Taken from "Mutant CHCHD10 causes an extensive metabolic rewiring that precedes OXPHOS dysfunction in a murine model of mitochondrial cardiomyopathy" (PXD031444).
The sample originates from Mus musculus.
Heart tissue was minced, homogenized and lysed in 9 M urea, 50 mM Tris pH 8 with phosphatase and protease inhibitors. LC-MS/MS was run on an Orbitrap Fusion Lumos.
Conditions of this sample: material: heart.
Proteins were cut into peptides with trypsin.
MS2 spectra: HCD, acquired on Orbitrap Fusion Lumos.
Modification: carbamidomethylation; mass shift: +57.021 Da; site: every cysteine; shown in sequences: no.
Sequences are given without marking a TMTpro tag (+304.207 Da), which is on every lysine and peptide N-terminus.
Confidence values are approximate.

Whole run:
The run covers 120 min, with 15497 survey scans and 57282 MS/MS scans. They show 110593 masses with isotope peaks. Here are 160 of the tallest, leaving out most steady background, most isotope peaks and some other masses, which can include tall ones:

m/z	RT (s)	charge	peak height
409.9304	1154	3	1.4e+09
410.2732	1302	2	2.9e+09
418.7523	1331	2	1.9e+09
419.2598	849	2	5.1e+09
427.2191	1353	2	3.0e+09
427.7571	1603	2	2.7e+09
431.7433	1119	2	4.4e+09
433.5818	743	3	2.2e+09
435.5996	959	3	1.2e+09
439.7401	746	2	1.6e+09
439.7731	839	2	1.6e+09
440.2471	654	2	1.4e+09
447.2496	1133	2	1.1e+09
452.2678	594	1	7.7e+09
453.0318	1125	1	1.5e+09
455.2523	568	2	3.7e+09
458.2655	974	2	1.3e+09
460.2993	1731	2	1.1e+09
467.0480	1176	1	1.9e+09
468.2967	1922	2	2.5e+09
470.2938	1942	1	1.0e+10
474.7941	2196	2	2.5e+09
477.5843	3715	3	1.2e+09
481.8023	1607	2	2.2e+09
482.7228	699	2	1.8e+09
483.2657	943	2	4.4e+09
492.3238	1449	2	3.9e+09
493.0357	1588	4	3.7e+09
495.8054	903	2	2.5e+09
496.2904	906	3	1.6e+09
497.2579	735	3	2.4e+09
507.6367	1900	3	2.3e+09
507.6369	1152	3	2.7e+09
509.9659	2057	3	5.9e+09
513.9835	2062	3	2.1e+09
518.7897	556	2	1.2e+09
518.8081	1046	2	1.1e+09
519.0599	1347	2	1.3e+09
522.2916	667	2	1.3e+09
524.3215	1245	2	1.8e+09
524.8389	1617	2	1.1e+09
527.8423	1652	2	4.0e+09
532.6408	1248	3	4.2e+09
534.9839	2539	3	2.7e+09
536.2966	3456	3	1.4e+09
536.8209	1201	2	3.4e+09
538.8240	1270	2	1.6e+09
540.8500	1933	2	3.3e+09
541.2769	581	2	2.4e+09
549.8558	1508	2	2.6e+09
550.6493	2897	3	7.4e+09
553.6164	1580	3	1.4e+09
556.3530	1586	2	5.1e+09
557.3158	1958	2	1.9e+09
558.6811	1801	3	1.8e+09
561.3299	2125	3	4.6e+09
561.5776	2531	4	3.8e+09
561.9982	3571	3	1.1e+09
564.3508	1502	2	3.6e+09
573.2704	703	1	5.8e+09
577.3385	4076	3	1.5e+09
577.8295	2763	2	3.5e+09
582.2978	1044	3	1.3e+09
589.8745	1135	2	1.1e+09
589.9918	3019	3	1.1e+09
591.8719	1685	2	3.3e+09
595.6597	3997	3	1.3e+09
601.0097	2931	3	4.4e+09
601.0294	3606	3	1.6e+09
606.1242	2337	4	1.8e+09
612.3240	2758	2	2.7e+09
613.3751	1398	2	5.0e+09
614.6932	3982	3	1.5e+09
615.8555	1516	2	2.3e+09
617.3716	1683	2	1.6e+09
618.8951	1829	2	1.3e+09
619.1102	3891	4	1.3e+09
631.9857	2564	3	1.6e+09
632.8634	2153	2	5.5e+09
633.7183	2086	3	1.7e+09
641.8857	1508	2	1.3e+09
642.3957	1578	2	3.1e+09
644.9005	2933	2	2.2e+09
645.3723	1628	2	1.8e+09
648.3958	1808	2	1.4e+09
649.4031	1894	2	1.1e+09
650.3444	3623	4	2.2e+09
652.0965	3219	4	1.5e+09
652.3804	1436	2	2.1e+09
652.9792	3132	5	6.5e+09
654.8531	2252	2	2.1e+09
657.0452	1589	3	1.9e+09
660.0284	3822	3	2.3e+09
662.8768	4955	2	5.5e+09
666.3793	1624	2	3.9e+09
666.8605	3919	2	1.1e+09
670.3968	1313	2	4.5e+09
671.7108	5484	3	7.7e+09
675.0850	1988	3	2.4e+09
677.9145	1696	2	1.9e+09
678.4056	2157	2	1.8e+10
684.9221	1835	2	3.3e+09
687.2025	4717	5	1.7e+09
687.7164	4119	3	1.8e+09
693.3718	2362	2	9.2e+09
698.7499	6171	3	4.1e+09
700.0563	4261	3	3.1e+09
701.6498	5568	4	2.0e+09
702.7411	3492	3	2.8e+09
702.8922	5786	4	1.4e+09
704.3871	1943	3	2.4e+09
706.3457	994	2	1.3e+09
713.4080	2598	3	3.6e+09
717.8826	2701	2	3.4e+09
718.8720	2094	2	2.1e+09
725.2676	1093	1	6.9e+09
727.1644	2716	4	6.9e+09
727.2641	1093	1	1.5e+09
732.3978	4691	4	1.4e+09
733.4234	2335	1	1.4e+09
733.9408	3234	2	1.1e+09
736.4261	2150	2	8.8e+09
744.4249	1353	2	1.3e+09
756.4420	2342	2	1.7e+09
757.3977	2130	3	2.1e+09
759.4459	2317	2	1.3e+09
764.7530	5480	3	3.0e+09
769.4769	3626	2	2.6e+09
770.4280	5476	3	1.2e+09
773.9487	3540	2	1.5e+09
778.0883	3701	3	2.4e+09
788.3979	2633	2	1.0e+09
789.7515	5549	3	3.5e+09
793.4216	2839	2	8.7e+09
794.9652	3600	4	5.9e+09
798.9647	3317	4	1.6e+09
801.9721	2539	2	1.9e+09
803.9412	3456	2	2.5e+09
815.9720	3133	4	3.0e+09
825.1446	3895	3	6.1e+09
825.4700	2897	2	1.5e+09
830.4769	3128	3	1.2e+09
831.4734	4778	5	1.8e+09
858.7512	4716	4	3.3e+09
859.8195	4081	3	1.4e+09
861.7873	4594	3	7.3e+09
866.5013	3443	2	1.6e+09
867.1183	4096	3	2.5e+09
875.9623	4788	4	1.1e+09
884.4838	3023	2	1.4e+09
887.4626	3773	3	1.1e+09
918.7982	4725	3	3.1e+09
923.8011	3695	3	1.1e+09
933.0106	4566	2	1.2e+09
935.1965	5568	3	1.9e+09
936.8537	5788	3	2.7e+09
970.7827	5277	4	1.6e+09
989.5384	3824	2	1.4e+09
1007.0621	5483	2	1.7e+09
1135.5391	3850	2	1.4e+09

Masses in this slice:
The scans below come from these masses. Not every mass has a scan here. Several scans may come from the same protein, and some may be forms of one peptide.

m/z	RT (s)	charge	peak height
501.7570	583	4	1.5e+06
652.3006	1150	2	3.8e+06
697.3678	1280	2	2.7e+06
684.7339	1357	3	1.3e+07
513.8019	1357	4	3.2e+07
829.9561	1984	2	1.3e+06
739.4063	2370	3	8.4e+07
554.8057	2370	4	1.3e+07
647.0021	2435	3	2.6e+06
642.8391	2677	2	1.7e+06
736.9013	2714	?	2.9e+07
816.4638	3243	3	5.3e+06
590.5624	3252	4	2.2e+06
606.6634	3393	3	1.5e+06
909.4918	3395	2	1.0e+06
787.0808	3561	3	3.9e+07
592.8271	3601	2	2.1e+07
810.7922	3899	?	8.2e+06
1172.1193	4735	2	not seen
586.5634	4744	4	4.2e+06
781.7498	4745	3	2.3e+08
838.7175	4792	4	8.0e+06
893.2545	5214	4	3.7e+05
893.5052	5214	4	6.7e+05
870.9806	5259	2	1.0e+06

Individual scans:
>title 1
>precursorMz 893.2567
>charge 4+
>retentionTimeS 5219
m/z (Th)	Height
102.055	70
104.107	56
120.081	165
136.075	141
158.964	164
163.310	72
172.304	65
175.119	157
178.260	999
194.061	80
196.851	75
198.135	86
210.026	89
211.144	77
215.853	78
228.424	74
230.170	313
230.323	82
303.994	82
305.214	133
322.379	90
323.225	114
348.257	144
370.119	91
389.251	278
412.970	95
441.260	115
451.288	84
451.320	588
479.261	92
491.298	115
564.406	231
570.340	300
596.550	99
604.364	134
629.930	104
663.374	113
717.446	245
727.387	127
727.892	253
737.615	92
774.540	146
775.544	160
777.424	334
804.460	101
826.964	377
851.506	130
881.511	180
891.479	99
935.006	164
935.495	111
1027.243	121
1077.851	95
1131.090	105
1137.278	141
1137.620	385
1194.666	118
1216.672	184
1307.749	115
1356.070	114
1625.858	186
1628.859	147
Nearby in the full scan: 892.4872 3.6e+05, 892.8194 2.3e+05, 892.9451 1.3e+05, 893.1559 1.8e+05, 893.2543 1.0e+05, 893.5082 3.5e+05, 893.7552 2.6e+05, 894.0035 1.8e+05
Rank 1: WTKDGEEVVESPALLLEKEDTIR - 0.99
Matched peaks:
175.119  y1+ +R
389.251  y3+ +TI
1194.666  y7+
1307.749  y8+ +L
851.506  y12++
1027.243  y22+++
491.298  b1+ +W
570.340  b4++ +TKD
663.374  b6++ +GE
727.892  b7++ +E
777.424  b8++ +V
826.964  b9++ +V
891.479  b10++ +E
935.006  b11++ +S
102.055  E immonium
305.214  whole tag

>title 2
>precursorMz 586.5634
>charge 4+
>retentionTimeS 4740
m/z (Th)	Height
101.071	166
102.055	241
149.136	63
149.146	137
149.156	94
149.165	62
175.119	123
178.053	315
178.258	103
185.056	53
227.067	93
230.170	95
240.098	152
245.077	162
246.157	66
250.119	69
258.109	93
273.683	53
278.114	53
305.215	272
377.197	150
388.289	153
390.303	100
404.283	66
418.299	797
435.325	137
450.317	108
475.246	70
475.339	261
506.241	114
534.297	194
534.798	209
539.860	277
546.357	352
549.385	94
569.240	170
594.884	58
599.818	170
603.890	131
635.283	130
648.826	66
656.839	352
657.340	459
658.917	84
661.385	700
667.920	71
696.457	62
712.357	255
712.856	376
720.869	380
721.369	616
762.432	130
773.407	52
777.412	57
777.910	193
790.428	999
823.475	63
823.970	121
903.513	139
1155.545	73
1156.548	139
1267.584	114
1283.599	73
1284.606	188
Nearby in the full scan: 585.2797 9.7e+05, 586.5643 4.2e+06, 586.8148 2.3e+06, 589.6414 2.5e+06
Rank 1: LQDEIQNMKEEMAR - 0.99
Matched peaks:
175.119  y1+ +R
246.157  y2+ +A
377.197  y3+ +M
506.241  y4+ +E
635.283  y5+ +E
534.297  y6++ +K
599.818  y7++ +M
656.839  y8++ +N
720.869  y9++ +Q
777.412  y10++ +I
418.299  b1+ +L
546.357  b2+ +Q
661.385  b3+ +D
790.428  b4+ +E
903.513  b5+ +I
712.357  y9-NH3++
773.407  b4-NH3+
390.303  a1+
762.432  a4+
227.067  int DE-H2O
245.077  int DE
101.071  Q immonium
102.055  E immonium
305.215  whole tag
534.798  y6++ M+1
657.340  y8++ M+1
712.856  y9-NH3++ M+1
721.369  y9++ M+1

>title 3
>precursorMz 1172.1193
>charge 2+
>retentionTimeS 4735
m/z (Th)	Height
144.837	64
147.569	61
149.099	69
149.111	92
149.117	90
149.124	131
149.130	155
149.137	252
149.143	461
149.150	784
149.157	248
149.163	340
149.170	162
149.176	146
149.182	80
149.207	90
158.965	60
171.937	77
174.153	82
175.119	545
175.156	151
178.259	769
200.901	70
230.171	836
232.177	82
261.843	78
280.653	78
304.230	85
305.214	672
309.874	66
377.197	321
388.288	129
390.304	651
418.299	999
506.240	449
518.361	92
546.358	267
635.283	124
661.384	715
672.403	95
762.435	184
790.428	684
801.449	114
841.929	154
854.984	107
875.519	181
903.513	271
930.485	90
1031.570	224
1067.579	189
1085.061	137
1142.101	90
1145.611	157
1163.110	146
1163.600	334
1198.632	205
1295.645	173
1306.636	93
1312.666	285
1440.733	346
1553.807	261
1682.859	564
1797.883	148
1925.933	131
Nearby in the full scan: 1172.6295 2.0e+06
Same neutral mass as scan 2, at another charge and at about the same time. The peaks in common include scan 2's b2+, b3+, b4+, b5+, y1+, y3+, y4+ and y5+.
Rank 1: LQDEIQNMKEEMAR - 0.99
Matched peaks:
175.119  y1+ +R
377.197  y3+ +MA
506.240  y4+ +E
635.283  y5+ +E
1067.579  y6+ +K
1198.632  y7+ +M
1312.666  y8+ +N
1440.733  y9+ +Q
1553.807  y10+ +I
1682.859  y11+ +E
841.929  y11++
1797.883  y12+ +D
1925.933  y13+ +Q
418.299  b1+ +L
546.358  b2+ +Q
661.384  b3+ +D
790.428  b4+ +E
903.513  b5+ +I
1031.570  b6+ +Q
1145.611  b7+ +N
854.984  b9++ +MK
1085.061  b13++
1295.645  y8-NH3+
390.304  a1+
518.361  a2+
762.435  a4+
875.519  a5+
1163.110  precursor-H2O++
1163.600  precursor-NH3++
305.214  whole tag

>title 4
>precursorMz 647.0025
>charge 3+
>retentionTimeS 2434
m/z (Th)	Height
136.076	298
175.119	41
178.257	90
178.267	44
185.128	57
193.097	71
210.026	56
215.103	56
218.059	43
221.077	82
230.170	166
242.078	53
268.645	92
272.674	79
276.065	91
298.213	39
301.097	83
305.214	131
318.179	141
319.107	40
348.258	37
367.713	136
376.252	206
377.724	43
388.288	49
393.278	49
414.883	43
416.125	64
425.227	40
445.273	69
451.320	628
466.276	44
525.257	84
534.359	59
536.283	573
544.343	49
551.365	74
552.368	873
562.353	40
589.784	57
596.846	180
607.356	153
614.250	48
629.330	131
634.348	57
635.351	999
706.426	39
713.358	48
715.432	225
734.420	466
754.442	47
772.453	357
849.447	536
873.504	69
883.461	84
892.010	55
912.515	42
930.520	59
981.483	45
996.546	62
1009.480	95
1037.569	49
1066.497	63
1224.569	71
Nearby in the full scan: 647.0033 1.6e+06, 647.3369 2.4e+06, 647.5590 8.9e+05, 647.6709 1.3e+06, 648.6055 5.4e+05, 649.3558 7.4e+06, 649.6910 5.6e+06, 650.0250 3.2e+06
Rank 1: ACVVDCGTGYTK - 0.99
Matched peaks:
451.320  y1+ +K
552.368  y2+ +T
715.432  y3+ +Y
772.453  y4+ +G
873.504  y5+ +T
930.520  y6+ +G
376.252  b1+ +A
536.283  b2+ +C
635.351  b3+ +V
734.420  b4+ +V
849.447  b5+ +D
1009.480  b6+ +C
1066.497  b7+ +G
1224.569  b9+ +TG
534.359  y2-H2O+
754.442  y4-H2O+
377.724  y4-H2O++
912.515  y6-H2O+
348.258  a1+
607.356  a3+
706.426  a4+
981.483  a6+
215.103  int VD
218.059  int CG
276.065  int DC
301.097  int CGT-H2O
319.107  int CGT
136.076  Y immonium
305.214  whole tag

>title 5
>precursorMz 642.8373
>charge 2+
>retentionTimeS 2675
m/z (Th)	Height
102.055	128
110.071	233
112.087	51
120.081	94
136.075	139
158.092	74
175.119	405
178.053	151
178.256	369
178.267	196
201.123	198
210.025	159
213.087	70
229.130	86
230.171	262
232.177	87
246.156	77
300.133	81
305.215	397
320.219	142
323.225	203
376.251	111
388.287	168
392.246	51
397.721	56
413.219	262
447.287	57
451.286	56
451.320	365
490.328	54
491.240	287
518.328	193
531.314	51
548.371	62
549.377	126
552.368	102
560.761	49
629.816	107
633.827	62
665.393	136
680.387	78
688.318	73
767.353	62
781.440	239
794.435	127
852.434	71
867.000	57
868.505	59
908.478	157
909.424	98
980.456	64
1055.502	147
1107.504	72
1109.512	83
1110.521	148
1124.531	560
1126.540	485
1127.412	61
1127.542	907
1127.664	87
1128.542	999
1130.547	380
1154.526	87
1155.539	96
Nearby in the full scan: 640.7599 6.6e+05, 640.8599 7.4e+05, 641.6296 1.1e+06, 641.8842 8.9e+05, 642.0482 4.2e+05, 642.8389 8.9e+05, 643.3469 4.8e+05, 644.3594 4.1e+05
Rank 1: AAAFENMAR - 0.99
Matched peaks:
175.119  y1+ +R
246.156  y2+ +A
491.240  y4+ +NM
767.353  y6+ +FE
909.424  y8+ +AA
376.251  b1+ +A
447.287  b2+ +A
518.328  b3+ +A
665.393  b4+ +F
794.435  b5+ +E
908.478  b6+ +N
158.092  y1-NH3+
229.130  y2-NH3+
490.328  a3+
633.827  precursor-H2O++
102.055  E immonium
112.087  R-NH3 immonium
120.081  F immonium
305.215  whole tag

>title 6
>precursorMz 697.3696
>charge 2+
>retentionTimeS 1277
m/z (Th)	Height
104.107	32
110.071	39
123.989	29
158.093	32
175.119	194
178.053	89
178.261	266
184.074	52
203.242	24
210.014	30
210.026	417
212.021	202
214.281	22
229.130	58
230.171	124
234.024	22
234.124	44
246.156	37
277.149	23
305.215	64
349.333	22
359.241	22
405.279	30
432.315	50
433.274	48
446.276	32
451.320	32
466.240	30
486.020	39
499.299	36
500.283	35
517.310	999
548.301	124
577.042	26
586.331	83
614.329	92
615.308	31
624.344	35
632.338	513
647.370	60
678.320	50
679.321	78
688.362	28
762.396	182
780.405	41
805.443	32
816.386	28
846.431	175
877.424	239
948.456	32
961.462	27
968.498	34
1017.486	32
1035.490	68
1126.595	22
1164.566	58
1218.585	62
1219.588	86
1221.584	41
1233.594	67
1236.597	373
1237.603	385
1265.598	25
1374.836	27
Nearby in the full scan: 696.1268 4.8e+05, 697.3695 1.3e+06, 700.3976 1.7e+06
Rank 1: QDVDN[Deamidated]ASLAR - 0.99
Matched peaks:
175.119  y1+ +R
246.156  y2+ +A
359.241  y3+ +L
446.276  y4+ +S
517.310  y5+ +A
632.338  y6+ +N[Deamidated]
846.431  y8+ +VD
961.462  y9+ +D
433.274  b1+ +Q
548.301  b2+ +D
647.370  b3+ +V
762.396  b4+ +D
877.424  b5+ +N[Deamidated]
948.456  b6+ +A
1035.490  b7+ +S
158.093  y1-NH3+
229.130  y2-NH3+
499.299  y5-H2O+
500.283  y5-NH3+
614.329  y6-H2O+
615.308  y6-NH3+
1017.486  b7-H2O+
405.279  a1+
688.362  precursor-H2O++
305.215  whole tag

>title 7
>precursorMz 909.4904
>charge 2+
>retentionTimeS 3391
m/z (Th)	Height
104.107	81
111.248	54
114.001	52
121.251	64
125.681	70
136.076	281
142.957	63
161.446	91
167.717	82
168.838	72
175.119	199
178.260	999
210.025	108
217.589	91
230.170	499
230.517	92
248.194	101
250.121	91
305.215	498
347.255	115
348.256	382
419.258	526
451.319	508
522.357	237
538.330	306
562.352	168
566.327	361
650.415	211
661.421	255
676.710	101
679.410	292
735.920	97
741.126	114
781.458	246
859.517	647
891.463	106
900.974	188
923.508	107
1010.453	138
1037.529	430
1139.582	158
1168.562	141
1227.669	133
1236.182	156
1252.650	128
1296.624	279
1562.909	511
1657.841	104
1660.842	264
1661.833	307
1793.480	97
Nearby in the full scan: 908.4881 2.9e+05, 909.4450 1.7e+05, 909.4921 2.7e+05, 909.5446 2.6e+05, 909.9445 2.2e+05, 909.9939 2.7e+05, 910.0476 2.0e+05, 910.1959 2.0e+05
Rank 1: NFINDEMQAK - 0.99
Matched peaks:
451.319  y1+ +K
522.357  y2+ +A
650.415  y3+ +Q
781.458  y4+ +M
1252.650  y8+
419.258  b1+ +N
566.327  b2+ +F
679.410  b3+ +I
1037.529  b6+ +NDE
1168.562  b7+ +M
1296.624  b8+ +Q
538.330  a2+
900.974  precursor-NH3++
305.215  whole tag

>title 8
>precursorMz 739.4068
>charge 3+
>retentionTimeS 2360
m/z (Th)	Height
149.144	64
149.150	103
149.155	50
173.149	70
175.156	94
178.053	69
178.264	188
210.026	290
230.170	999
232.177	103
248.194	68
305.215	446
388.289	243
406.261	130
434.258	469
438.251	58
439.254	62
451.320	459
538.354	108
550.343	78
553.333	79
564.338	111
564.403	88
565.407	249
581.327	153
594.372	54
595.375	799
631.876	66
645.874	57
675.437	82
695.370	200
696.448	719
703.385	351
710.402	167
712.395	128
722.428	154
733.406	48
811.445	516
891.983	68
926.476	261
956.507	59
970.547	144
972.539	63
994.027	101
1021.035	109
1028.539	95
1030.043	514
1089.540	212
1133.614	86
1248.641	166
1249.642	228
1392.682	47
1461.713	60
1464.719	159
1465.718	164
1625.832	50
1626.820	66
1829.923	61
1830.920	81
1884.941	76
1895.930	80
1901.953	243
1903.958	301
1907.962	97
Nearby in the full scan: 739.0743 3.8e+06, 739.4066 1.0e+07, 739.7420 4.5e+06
Rank 1: EFNKYDTDGSK - 0.99
Matched peaks:
451.320  y1+ +K
538.354  y2+ +S
595.375  y3+ +G
710.402  y4+ +D
811.445  y5+ +T
926.476  y6+ +D
1089.540  y7+ +Y
891.983  y10++ +FNK
434.258  b1+ +E
581.327  b2+ +F
695.370  b3+ +N
564.338  b4++ +K
645.874  b5++ +Y
703.385  b6++ +D
406.261  a1+
553.333  a2+
733.406  precursor-H2O+++
305.215  whole tag

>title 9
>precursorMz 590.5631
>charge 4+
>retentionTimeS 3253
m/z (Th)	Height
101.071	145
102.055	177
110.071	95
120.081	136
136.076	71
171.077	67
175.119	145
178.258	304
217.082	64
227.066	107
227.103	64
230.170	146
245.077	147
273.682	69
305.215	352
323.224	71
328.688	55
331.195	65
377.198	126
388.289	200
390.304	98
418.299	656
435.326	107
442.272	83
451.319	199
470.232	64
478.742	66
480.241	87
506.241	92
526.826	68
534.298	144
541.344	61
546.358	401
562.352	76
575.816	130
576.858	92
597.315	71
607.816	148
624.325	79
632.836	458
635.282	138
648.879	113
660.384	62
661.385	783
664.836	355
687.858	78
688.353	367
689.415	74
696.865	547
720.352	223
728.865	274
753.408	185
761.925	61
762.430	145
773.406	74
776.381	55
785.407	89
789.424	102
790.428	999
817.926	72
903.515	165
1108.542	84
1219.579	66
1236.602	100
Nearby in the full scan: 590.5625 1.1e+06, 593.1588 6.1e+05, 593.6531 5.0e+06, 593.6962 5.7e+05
Against scan 2, this peptide measures about 16.00 Da heavier. The peaks in common include that scan's b3+, b4+, b5+, y1+, y3+, y4+, y5+ and y6++. Moved by the same mass, divided by the ion's charge: scan 2's y7++ to 607.816, y8++ to 664.836, y9++ to 728.865, y10++ to 785.407.
Rank 1: LQDEIQNM[Oxidation]KEEMAR - 0.99
Matched peaks:
175.119  y1+ +R
377.198  y3+ +MA
506.241  y4+ +E
635.282  y5+ +E
534.298  y6++ +K
607.816  y7++ +M[Oxidation]
664.836  y8++ +N
728.865  y9++ +Q
785.407  y10++ +I
418.299  b1+ +L
546.358  b2+ +Q
661.385  b3+ +D
790.428  b4+ +E
903.515  b5+ +I
575.816  y7-CH4SO++
632.836  y8-CH4SO++
696.865  y9-CH4SO++
720.352  y9-NH3++
753.408  y10-CH4SO++
773.406  b4-NH3+
390.304  a1+
762.430  a4+
217.082  int DE-CO
227.066  int DE-H2O
245.077  int DE
562.352  int KE
101.071  Q immonium
102.055  E immonium
305.215  whole tag

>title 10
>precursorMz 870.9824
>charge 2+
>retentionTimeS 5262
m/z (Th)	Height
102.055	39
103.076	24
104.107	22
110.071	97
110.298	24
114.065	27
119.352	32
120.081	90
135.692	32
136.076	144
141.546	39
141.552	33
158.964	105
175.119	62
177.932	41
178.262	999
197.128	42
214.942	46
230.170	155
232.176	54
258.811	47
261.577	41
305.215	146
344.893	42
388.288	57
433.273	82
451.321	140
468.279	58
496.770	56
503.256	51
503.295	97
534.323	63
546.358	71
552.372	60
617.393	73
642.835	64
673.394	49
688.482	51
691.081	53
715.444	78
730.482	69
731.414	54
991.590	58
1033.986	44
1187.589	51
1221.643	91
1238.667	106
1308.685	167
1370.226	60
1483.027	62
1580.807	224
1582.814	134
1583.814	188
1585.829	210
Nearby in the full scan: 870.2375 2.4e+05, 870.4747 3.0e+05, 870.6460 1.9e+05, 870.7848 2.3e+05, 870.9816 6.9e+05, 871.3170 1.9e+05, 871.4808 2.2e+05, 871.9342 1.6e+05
Rank 1: QSFLTEVEQLSR - 0.55
Matched peaks:
175.119  y1+ +R
503.295  y4+ +QLS
731.414  y6+ +VE
1221.643  y10+
1308.685  y11+ +S
433.273  b1+ +Q
1238.667  b8+
102.055  E immonium
120.081  F immonium
305.215  whole tag

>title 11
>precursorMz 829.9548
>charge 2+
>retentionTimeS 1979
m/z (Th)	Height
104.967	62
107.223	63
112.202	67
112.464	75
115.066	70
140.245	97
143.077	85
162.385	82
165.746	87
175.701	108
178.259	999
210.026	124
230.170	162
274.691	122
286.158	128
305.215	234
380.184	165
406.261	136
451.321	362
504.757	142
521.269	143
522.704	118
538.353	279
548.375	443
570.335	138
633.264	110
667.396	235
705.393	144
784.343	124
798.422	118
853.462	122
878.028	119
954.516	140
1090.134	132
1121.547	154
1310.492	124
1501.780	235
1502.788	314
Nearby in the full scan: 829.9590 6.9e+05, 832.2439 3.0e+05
Rank 1: TGQNTWESK - 0.99
Matched peaks:
451.321  y1+ +K
538.353  y2+ +S
667.396  y3+ +E
853.462  y4+ +W
954.516  y5+ +T
406.261  b1+ +T
705.393  b4+ +GQN
1121.547  b7+ +TWE
305.215  whole tag

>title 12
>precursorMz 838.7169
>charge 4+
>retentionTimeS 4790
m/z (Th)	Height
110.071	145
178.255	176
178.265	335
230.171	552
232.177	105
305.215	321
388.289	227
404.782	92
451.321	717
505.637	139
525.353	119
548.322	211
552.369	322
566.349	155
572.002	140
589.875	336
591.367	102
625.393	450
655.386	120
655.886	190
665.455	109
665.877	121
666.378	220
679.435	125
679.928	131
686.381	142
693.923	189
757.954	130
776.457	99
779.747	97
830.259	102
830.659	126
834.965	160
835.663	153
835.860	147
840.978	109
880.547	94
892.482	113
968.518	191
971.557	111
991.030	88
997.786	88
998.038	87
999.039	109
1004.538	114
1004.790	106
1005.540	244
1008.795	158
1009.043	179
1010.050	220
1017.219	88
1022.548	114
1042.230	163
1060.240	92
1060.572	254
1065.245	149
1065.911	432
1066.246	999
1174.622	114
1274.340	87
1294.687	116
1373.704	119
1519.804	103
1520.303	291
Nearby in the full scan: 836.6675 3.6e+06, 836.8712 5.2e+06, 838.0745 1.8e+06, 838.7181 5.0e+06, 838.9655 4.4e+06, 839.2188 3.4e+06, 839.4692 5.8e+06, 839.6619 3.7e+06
Rank 1: TNEKVELQELNDRFANYIDK - 0.90
Matched peaks:
451.321  y1+ +K
566.349  y2+ +D
679.435  y3+ +I
665.877  y8++
655.386  b6++
305.215  whole tag
655.886  b6++ M+1

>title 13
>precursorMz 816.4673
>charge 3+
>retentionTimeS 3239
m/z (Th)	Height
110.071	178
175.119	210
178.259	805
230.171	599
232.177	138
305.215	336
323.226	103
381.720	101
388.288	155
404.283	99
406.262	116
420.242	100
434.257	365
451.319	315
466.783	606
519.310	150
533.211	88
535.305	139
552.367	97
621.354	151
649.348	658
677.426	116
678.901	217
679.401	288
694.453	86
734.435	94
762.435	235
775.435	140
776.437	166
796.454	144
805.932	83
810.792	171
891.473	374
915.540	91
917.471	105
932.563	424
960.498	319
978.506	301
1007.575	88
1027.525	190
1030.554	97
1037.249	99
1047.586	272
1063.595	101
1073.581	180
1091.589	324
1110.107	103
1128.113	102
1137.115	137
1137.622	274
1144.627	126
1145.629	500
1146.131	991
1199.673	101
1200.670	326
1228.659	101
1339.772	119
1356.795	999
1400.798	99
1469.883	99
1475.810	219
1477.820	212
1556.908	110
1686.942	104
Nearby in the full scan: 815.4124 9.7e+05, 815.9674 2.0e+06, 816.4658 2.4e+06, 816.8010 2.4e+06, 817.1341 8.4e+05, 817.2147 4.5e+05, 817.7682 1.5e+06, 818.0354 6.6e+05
Rank 1: ETNLESLPLVDTHSKR - 0.99
Matched peaks:
175.119  y1+ +R
694.453  y3+ +SK
932.563  y5+ +TH
466.783  y5++
1047.586  y6+ +D
1356.795  y9+ +PLV
678.901  y9++
1469.883  y10+ +L
1556.908  y11+ +S
1007.575  y15++
434.257  b1+ +E
535.305  b2+ +T
649.348  b3+ +N
762.435  b4+ +L
891.473  b5+ +E
978.506  b6+ +S
1091.589  b7+ +L
1400.798  b10+ +PLV
677.426  y3-NH3+
915.540  y5-NH3+
1030.554  y6-NH3+
1339.772  y9-NH3+
960.498  b6-H2O+
1073.581  b7-H2O+
406.262  a1+
621.354  a3+
734.435  a4+
1063.595  a7+
810.792  precursor-NH3+++
110.071  H immonium
305.215  whole tag
679.401  y9++ M+1

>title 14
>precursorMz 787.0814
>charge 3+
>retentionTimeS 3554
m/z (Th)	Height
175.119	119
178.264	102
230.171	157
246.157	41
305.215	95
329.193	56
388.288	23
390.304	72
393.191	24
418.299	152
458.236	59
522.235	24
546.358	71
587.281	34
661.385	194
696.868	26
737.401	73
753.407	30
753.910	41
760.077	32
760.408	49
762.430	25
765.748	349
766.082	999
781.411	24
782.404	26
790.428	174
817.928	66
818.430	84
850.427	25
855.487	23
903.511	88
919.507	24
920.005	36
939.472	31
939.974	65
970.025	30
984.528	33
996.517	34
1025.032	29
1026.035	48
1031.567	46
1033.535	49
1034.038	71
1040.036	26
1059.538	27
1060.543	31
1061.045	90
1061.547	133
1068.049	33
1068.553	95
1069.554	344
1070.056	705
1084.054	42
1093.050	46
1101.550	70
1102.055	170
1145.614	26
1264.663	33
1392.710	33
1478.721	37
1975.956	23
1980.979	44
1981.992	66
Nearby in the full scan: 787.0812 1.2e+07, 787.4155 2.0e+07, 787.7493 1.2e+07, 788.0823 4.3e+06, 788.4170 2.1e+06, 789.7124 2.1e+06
Same neutral mass as scan 9, in a different charge state, but 5 min later. A modification may sit on another residue here, which would move the fragments between the two sites. Shared peaks include scan 9's b1+, b2+, b3+, b4+, b5+ and y1+.
Rank 1: LQDEIQNMKEEM[Oxidation]AR - 0.99
Matched peaks:
175.119  y1+ +R
246.157  y2+ +A
393.191  y3+ +M[Oxidation]
522.235  y4+ +E
418.299  b1+ +L
546.358  b2+ +Q
661.385  b3+ +D
790.428  b4+ +E
903.511  b5+ +I
1031.567  b6+ +Q
1145.614  b7+ +N
919.507  b10++ +MKE
329.193  y3-CH4SO+
458.236  y4-CH4SO+
587.281  y5-CH4SO+
1264.663  y8-CH4SO+
1084.054  b13-H2O++
390.304  a1+
762.430  a4+
765.748  precursor-CH4SO+++
781.411  precursor-NH3+++
305.215  whole tag
920.005  b10++ M+1

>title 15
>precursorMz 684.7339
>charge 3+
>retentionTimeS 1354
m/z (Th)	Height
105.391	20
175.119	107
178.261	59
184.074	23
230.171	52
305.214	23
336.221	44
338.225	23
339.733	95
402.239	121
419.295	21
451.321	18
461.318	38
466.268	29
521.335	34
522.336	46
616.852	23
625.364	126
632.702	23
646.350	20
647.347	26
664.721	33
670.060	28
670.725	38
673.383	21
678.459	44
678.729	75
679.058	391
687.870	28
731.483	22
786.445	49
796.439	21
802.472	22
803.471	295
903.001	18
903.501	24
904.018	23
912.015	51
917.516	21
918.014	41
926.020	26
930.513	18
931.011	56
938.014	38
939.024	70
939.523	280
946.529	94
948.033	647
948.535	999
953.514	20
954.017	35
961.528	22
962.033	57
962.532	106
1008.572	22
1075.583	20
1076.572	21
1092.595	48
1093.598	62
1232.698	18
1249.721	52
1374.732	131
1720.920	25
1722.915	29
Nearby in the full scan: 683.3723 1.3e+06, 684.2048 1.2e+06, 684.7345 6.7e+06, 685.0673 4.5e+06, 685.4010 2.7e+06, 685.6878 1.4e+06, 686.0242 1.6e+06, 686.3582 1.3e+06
Rank 1: RQVDQLTNDKAR - 0.99
Matched peaks:
175.119  y1+ +R
678.459  y3+ +KA
339.733  y3++
1008.572  y6+ +TND
1249.721  y8+ +QL
625.364  y8++
796.439  y11++ +QVD
461.318  b1+ +R
803.471  b4+ +QVD
402.239  b4++
466.268  b5++ +Q
1374.732  b9+
687.870  b9++
904.018  b10++ +K
1232.698  y8-NH3+
616.852  y8-NH3++
786.445  b4-NH3+
678.729  precursor-H2O+++
679.058  precursor-NH3+++
305.214  whole tag

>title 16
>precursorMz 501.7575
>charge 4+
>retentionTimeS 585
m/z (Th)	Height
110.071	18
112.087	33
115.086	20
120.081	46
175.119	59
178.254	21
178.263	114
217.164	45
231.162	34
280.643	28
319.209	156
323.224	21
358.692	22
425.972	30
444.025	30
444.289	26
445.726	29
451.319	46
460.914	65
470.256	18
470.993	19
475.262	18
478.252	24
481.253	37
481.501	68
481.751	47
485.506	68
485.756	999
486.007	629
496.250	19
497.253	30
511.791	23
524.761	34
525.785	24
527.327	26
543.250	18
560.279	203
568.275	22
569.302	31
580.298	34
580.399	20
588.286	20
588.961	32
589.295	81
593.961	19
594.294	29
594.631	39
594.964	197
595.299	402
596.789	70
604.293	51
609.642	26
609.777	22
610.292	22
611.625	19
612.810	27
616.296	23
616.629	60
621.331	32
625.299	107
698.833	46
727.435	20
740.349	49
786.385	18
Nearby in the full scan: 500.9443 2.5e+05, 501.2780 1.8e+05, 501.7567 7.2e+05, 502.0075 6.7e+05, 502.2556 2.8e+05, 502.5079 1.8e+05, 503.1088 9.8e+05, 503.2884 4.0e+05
Rank 1: RM[Oxidation]FGGSGTSSRPSSNR - 0.99
Matched peaks:
175.119  y1+ +R
560.279  y5+
280.643  y5++
358.692  y6++ +R
445.726  y8++ +SS
496.250  y9++ +T
524.761  y10++ +G
568.275  y11++ +S
596.789  y12++ +G
625.299  y13++ +G
698.833  y14++ +F
231.162  b1++ +R
543.250  y5-NH3+
786.385  y7-NH3+
616.296  y13-H2O++
485.756  precursor-CH4SO++++
497.253  precursor-H2O++++
112.087  R-NH3 immonium
120.081  F immonium
486.007  precursor-CH4SO++++ M+1

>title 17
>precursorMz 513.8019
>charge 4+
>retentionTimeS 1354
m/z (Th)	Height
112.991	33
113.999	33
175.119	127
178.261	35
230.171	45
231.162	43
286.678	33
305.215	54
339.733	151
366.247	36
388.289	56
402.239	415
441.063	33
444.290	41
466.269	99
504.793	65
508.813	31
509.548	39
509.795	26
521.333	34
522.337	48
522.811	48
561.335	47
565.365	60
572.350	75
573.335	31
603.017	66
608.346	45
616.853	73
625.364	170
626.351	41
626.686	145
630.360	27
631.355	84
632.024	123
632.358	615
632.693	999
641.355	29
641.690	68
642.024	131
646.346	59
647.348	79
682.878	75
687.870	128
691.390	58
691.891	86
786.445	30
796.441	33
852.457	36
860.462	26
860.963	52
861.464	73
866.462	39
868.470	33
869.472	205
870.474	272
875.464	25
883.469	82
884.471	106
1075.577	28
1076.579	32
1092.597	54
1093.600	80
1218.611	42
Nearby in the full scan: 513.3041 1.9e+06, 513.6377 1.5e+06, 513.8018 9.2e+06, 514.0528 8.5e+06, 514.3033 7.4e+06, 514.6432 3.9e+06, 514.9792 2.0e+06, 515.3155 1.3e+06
The same neutral mass as scan 15, at another charge and at about the same time. Recurring here: that scan's b4++, b5++, b9++, y1+, y3++, y8++ and y11++.
Rank 1: RQVDQLTNDKAR - 0.99
Matched peaks:
175.119  y1+ +R
339.733  y3++ +KA
504.793  y6++ +TND
561.335  y7++ +L
625.364  y8++ +Q
682.878  y9++ +D
796.441  y11++ +QV
231.162  b1++ +R
402.239  b4++ +QVD
466.269  b5++ +Q
522.811  b6++ +L
573.335  b7++ +T
630.360  b8++ +N
687.870  b9++ +D
603.017  b10+++ +K
616.853  y8-NH3++
572.350  b2-NH3+
286.678  b2-NH3++
786.445  b4-NH3+
509.548  precursor-NH3++++
305.215  whole tag
509.795  precursor-NH3++++ M+1

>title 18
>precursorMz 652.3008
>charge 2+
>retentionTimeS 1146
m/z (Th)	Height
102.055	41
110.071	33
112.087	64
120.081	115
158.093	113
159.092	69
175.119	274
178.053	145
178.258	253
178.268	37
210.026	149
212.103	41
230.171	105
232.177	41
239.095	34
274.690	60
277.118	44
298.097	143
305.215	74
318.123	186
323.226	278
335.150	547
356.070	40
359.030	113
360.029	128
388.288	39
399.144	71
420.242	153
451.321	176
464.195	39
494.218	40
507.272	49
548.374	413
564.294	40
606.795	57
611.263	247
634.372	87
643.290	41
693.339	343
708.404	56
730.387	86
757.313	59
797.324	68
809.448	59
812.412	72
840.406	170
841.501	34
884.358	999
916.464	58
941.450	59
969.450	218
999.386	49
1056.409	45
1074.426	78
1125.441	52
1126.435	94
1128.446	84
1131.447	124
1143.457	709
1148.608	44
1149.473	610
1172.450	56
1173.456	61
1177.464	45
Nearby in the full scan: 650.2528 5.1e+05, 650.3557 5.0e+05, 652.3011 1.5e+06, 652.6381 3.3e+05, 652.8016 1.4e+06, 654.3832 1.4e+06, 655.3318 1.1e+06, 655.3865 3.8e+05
Rank 1: DSGEFECR - 0.99
Matched peaks:
175.119  y1+ +R
335.150  y2+ +C
464.195  y3+ +E
611.263  y4+ +F
797.324  y6+ +GE
884.358  y7+ +S
420.242  b1+ +D
507.272  b2+ +S
564.294  b3+ +G
693.339  b4+ +E
840.406  b5+ +F
969.450  b6+ +E
158.093  y1-NH3+
318.123  y2-NH3+
812.412  a5+
941.450  a6+
643.290  precursor-H2O++
277.118  int EF
102.055  E immonium
112.087  R-NH3 immonium
120.081  F immonium
305.215  whole tag

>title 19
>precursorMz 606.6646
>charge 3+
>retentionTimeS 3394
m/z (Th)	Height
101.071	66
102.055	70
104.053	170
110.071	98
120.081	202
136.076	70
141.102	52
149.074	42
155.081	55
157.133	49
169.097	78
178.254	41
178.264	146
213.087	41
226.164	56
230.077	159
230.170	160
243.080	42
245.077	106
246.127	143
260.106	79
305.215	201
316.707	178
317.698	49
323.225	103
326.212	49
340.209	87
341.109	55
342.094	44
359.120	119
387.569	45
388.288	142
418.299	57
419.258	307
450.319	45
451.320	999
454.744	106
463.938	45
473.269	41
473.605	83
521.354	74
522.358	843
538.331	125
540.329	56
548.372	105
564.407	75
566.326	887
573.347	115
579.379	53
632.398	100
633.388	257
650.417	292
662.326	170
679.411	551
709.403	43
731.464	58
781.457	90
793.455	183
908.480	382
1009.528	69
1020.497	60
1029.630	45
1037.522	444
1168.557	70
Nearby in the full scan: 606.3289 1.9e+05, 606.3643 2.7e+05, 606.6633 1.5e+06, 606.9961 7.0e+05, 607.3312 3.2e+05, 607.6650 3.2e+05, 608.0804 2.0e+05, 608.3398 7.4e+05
Same neutral mass as scan 7, in a different charge state and at about the same time. The peaks in common include that scan's b2+, b3+, b6+, b7+, y1+, y2+, y3+ and y4+.
Rank 1: NFINDEMQAK - 0.99
Matched peaks:
451.320  y1+ +K
226.164  y1++
522.358  y2+ +A
650.417  y3+ +Q
781.457  y4+ +M
419.258  b1+ +N
566.326  b2+ +F
679.411  b3+ +I
793.455  b4+ +N
908.480  b5+ +D
1037.522  b6+ +E
1168.557  b7+ +M
633.388  y3-NH3+
1020.497  b6-NH3+
538.331  a2+
1009.528  a6+
230.077  int ND
245.077  int DE
260.106  int MQ
341.109  int NDE-H2O
359.120  int NDE
101.071  Q immonium
102.055  E immonium
104.053  M immonium
120.081  F immonium
305.215  whole tag

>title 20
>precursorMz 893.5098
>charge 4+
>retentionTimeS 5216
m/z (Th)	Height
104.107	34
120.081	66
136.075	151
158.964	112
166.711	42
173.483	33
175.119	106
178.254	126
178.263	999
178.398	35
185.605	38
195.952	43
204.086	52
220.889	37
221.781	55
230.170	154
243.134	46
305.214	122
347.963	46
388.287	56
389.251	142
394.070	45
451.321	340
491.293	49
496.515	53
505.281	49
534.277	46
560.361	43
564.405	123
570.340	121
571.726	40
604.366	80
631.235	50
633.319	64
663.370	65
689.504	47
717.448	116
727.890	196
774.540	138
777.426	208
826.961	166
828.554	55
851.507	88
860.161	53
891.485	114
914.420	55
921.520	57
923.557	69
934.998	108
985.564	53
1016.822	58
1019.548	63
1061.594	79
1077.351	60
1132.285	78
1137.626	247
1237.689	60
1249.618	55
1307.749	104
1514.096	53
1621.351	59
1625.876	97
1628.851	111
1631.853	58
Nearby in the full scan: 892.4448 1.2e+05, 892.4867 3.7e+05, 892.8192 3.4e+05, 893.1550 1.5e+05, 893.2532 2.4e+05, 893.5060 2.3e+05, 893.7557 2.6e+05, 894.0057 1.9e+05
Rank 1: WTKDGEEVVESPALLLEKEDTIR at M+1 - 0.99
Matched peaks:
175.119  y1+ +R
389.251  y3+ +TI
633.319  y5+ +ED
1307.749  y8+ +LEK
851.507  y12++
491.293  b1+ +W
570.340  b4++ +TKD
663.370  b6++ +GE
727.890  b7++ +E
777.426  b8++ +V
826.961  b9++ +V
891.485  b10++ +E
934.998  b11++ +S
305.214  whole tag

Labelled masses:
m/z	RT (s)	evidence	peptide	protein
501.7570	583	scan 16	RM[Oxidation]FGGSGTSSRPSSNR	Vim
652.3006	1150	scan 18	DSGEFECR	Obsl1
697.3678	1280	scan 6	QDVDN[Deamidated]ASLAR	Vim
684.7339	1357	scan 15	RQVDQLTNDKAR	Vim
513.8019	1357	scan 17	RQVDQLTNDKAR	Vim
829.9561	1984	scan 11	TGQNTWESK	Pcmtd1
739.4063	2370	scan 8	EFNKYDTDGSK	Actr3
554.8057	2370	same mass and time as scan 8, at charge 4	EFNKYDTDGSK	Actr3
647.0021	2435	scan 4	ACVVDCGTGYTK	Actr3
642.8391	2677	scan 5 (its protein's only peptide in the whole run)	AAAFENMAR	Uncharacterized protein C4orf54 homolog (E0CYV9) (rests on one peptide)
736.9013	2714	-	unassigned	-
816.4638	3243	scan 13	ETNLESLPLVDTHSKR	Vim
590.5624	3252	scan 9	LQDEIQNM[Oxidation]KEEMAR	Vim
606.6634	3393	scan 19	NFINDEMQAK	Pcmtd1
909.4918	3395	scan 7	NFINDEMQAK	Pcmtd1
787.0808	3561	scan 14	LQDEIQNMKEEM[Oxidation]AR	Vim
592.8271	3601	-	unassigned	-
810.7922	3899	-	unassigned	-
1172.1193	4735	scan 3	LQDEIQNMKEEMAR	Vim
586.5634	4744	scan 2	LQDEIQNMKEEMAR	Vim
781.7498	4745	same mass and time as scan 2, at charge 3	LQDEIQNMKEEMAR	Vim
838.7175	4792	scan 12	TNEKVELQELNDRFANYIDK	Vim
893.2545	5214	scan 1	WTKDGEEVVESPALLLEKEDTIR	Obsl1
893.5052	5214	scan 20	WTKDGEEVVESPALLLEKEDTIR at M+1	Obsl1
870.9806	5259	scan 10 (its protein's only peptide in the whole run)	QSFLTEVEQLSR (uncertain)	Irak1, if the peptide is right (rests on one peptide)

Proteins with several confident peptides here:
- Scans 1, 18 and 20: 2 peptides of Obscurin-like protein 1 (Obsl1, D3YYU8). These scans cover residues 782-789 and 931-953 of its 1804 residues.
- Scans 2, 3, 6, 9, 12, 13, 14, 15, 16 and 17: 6 peptides of Vimentin (Vim, P20152). These scans cover residues 13-28, 101-120, 159-170, 208-217, 365-378 and 425-440 of its 466 residues.
- Scans 4 and 8: 2 peptides of Actin-related protein 3 (Actr3, Q99JY9). These scans cover residues 7-18 and 241-251 of its 418 residues.
- Scans 7, 11 and 19: 2 peptides of Protein-L-isoaspartate O-methyltransferase domain-containing protein 1 (Pcmtd1, P59913). These scans cover residues 201-209 and 257-266 of its 357 residues.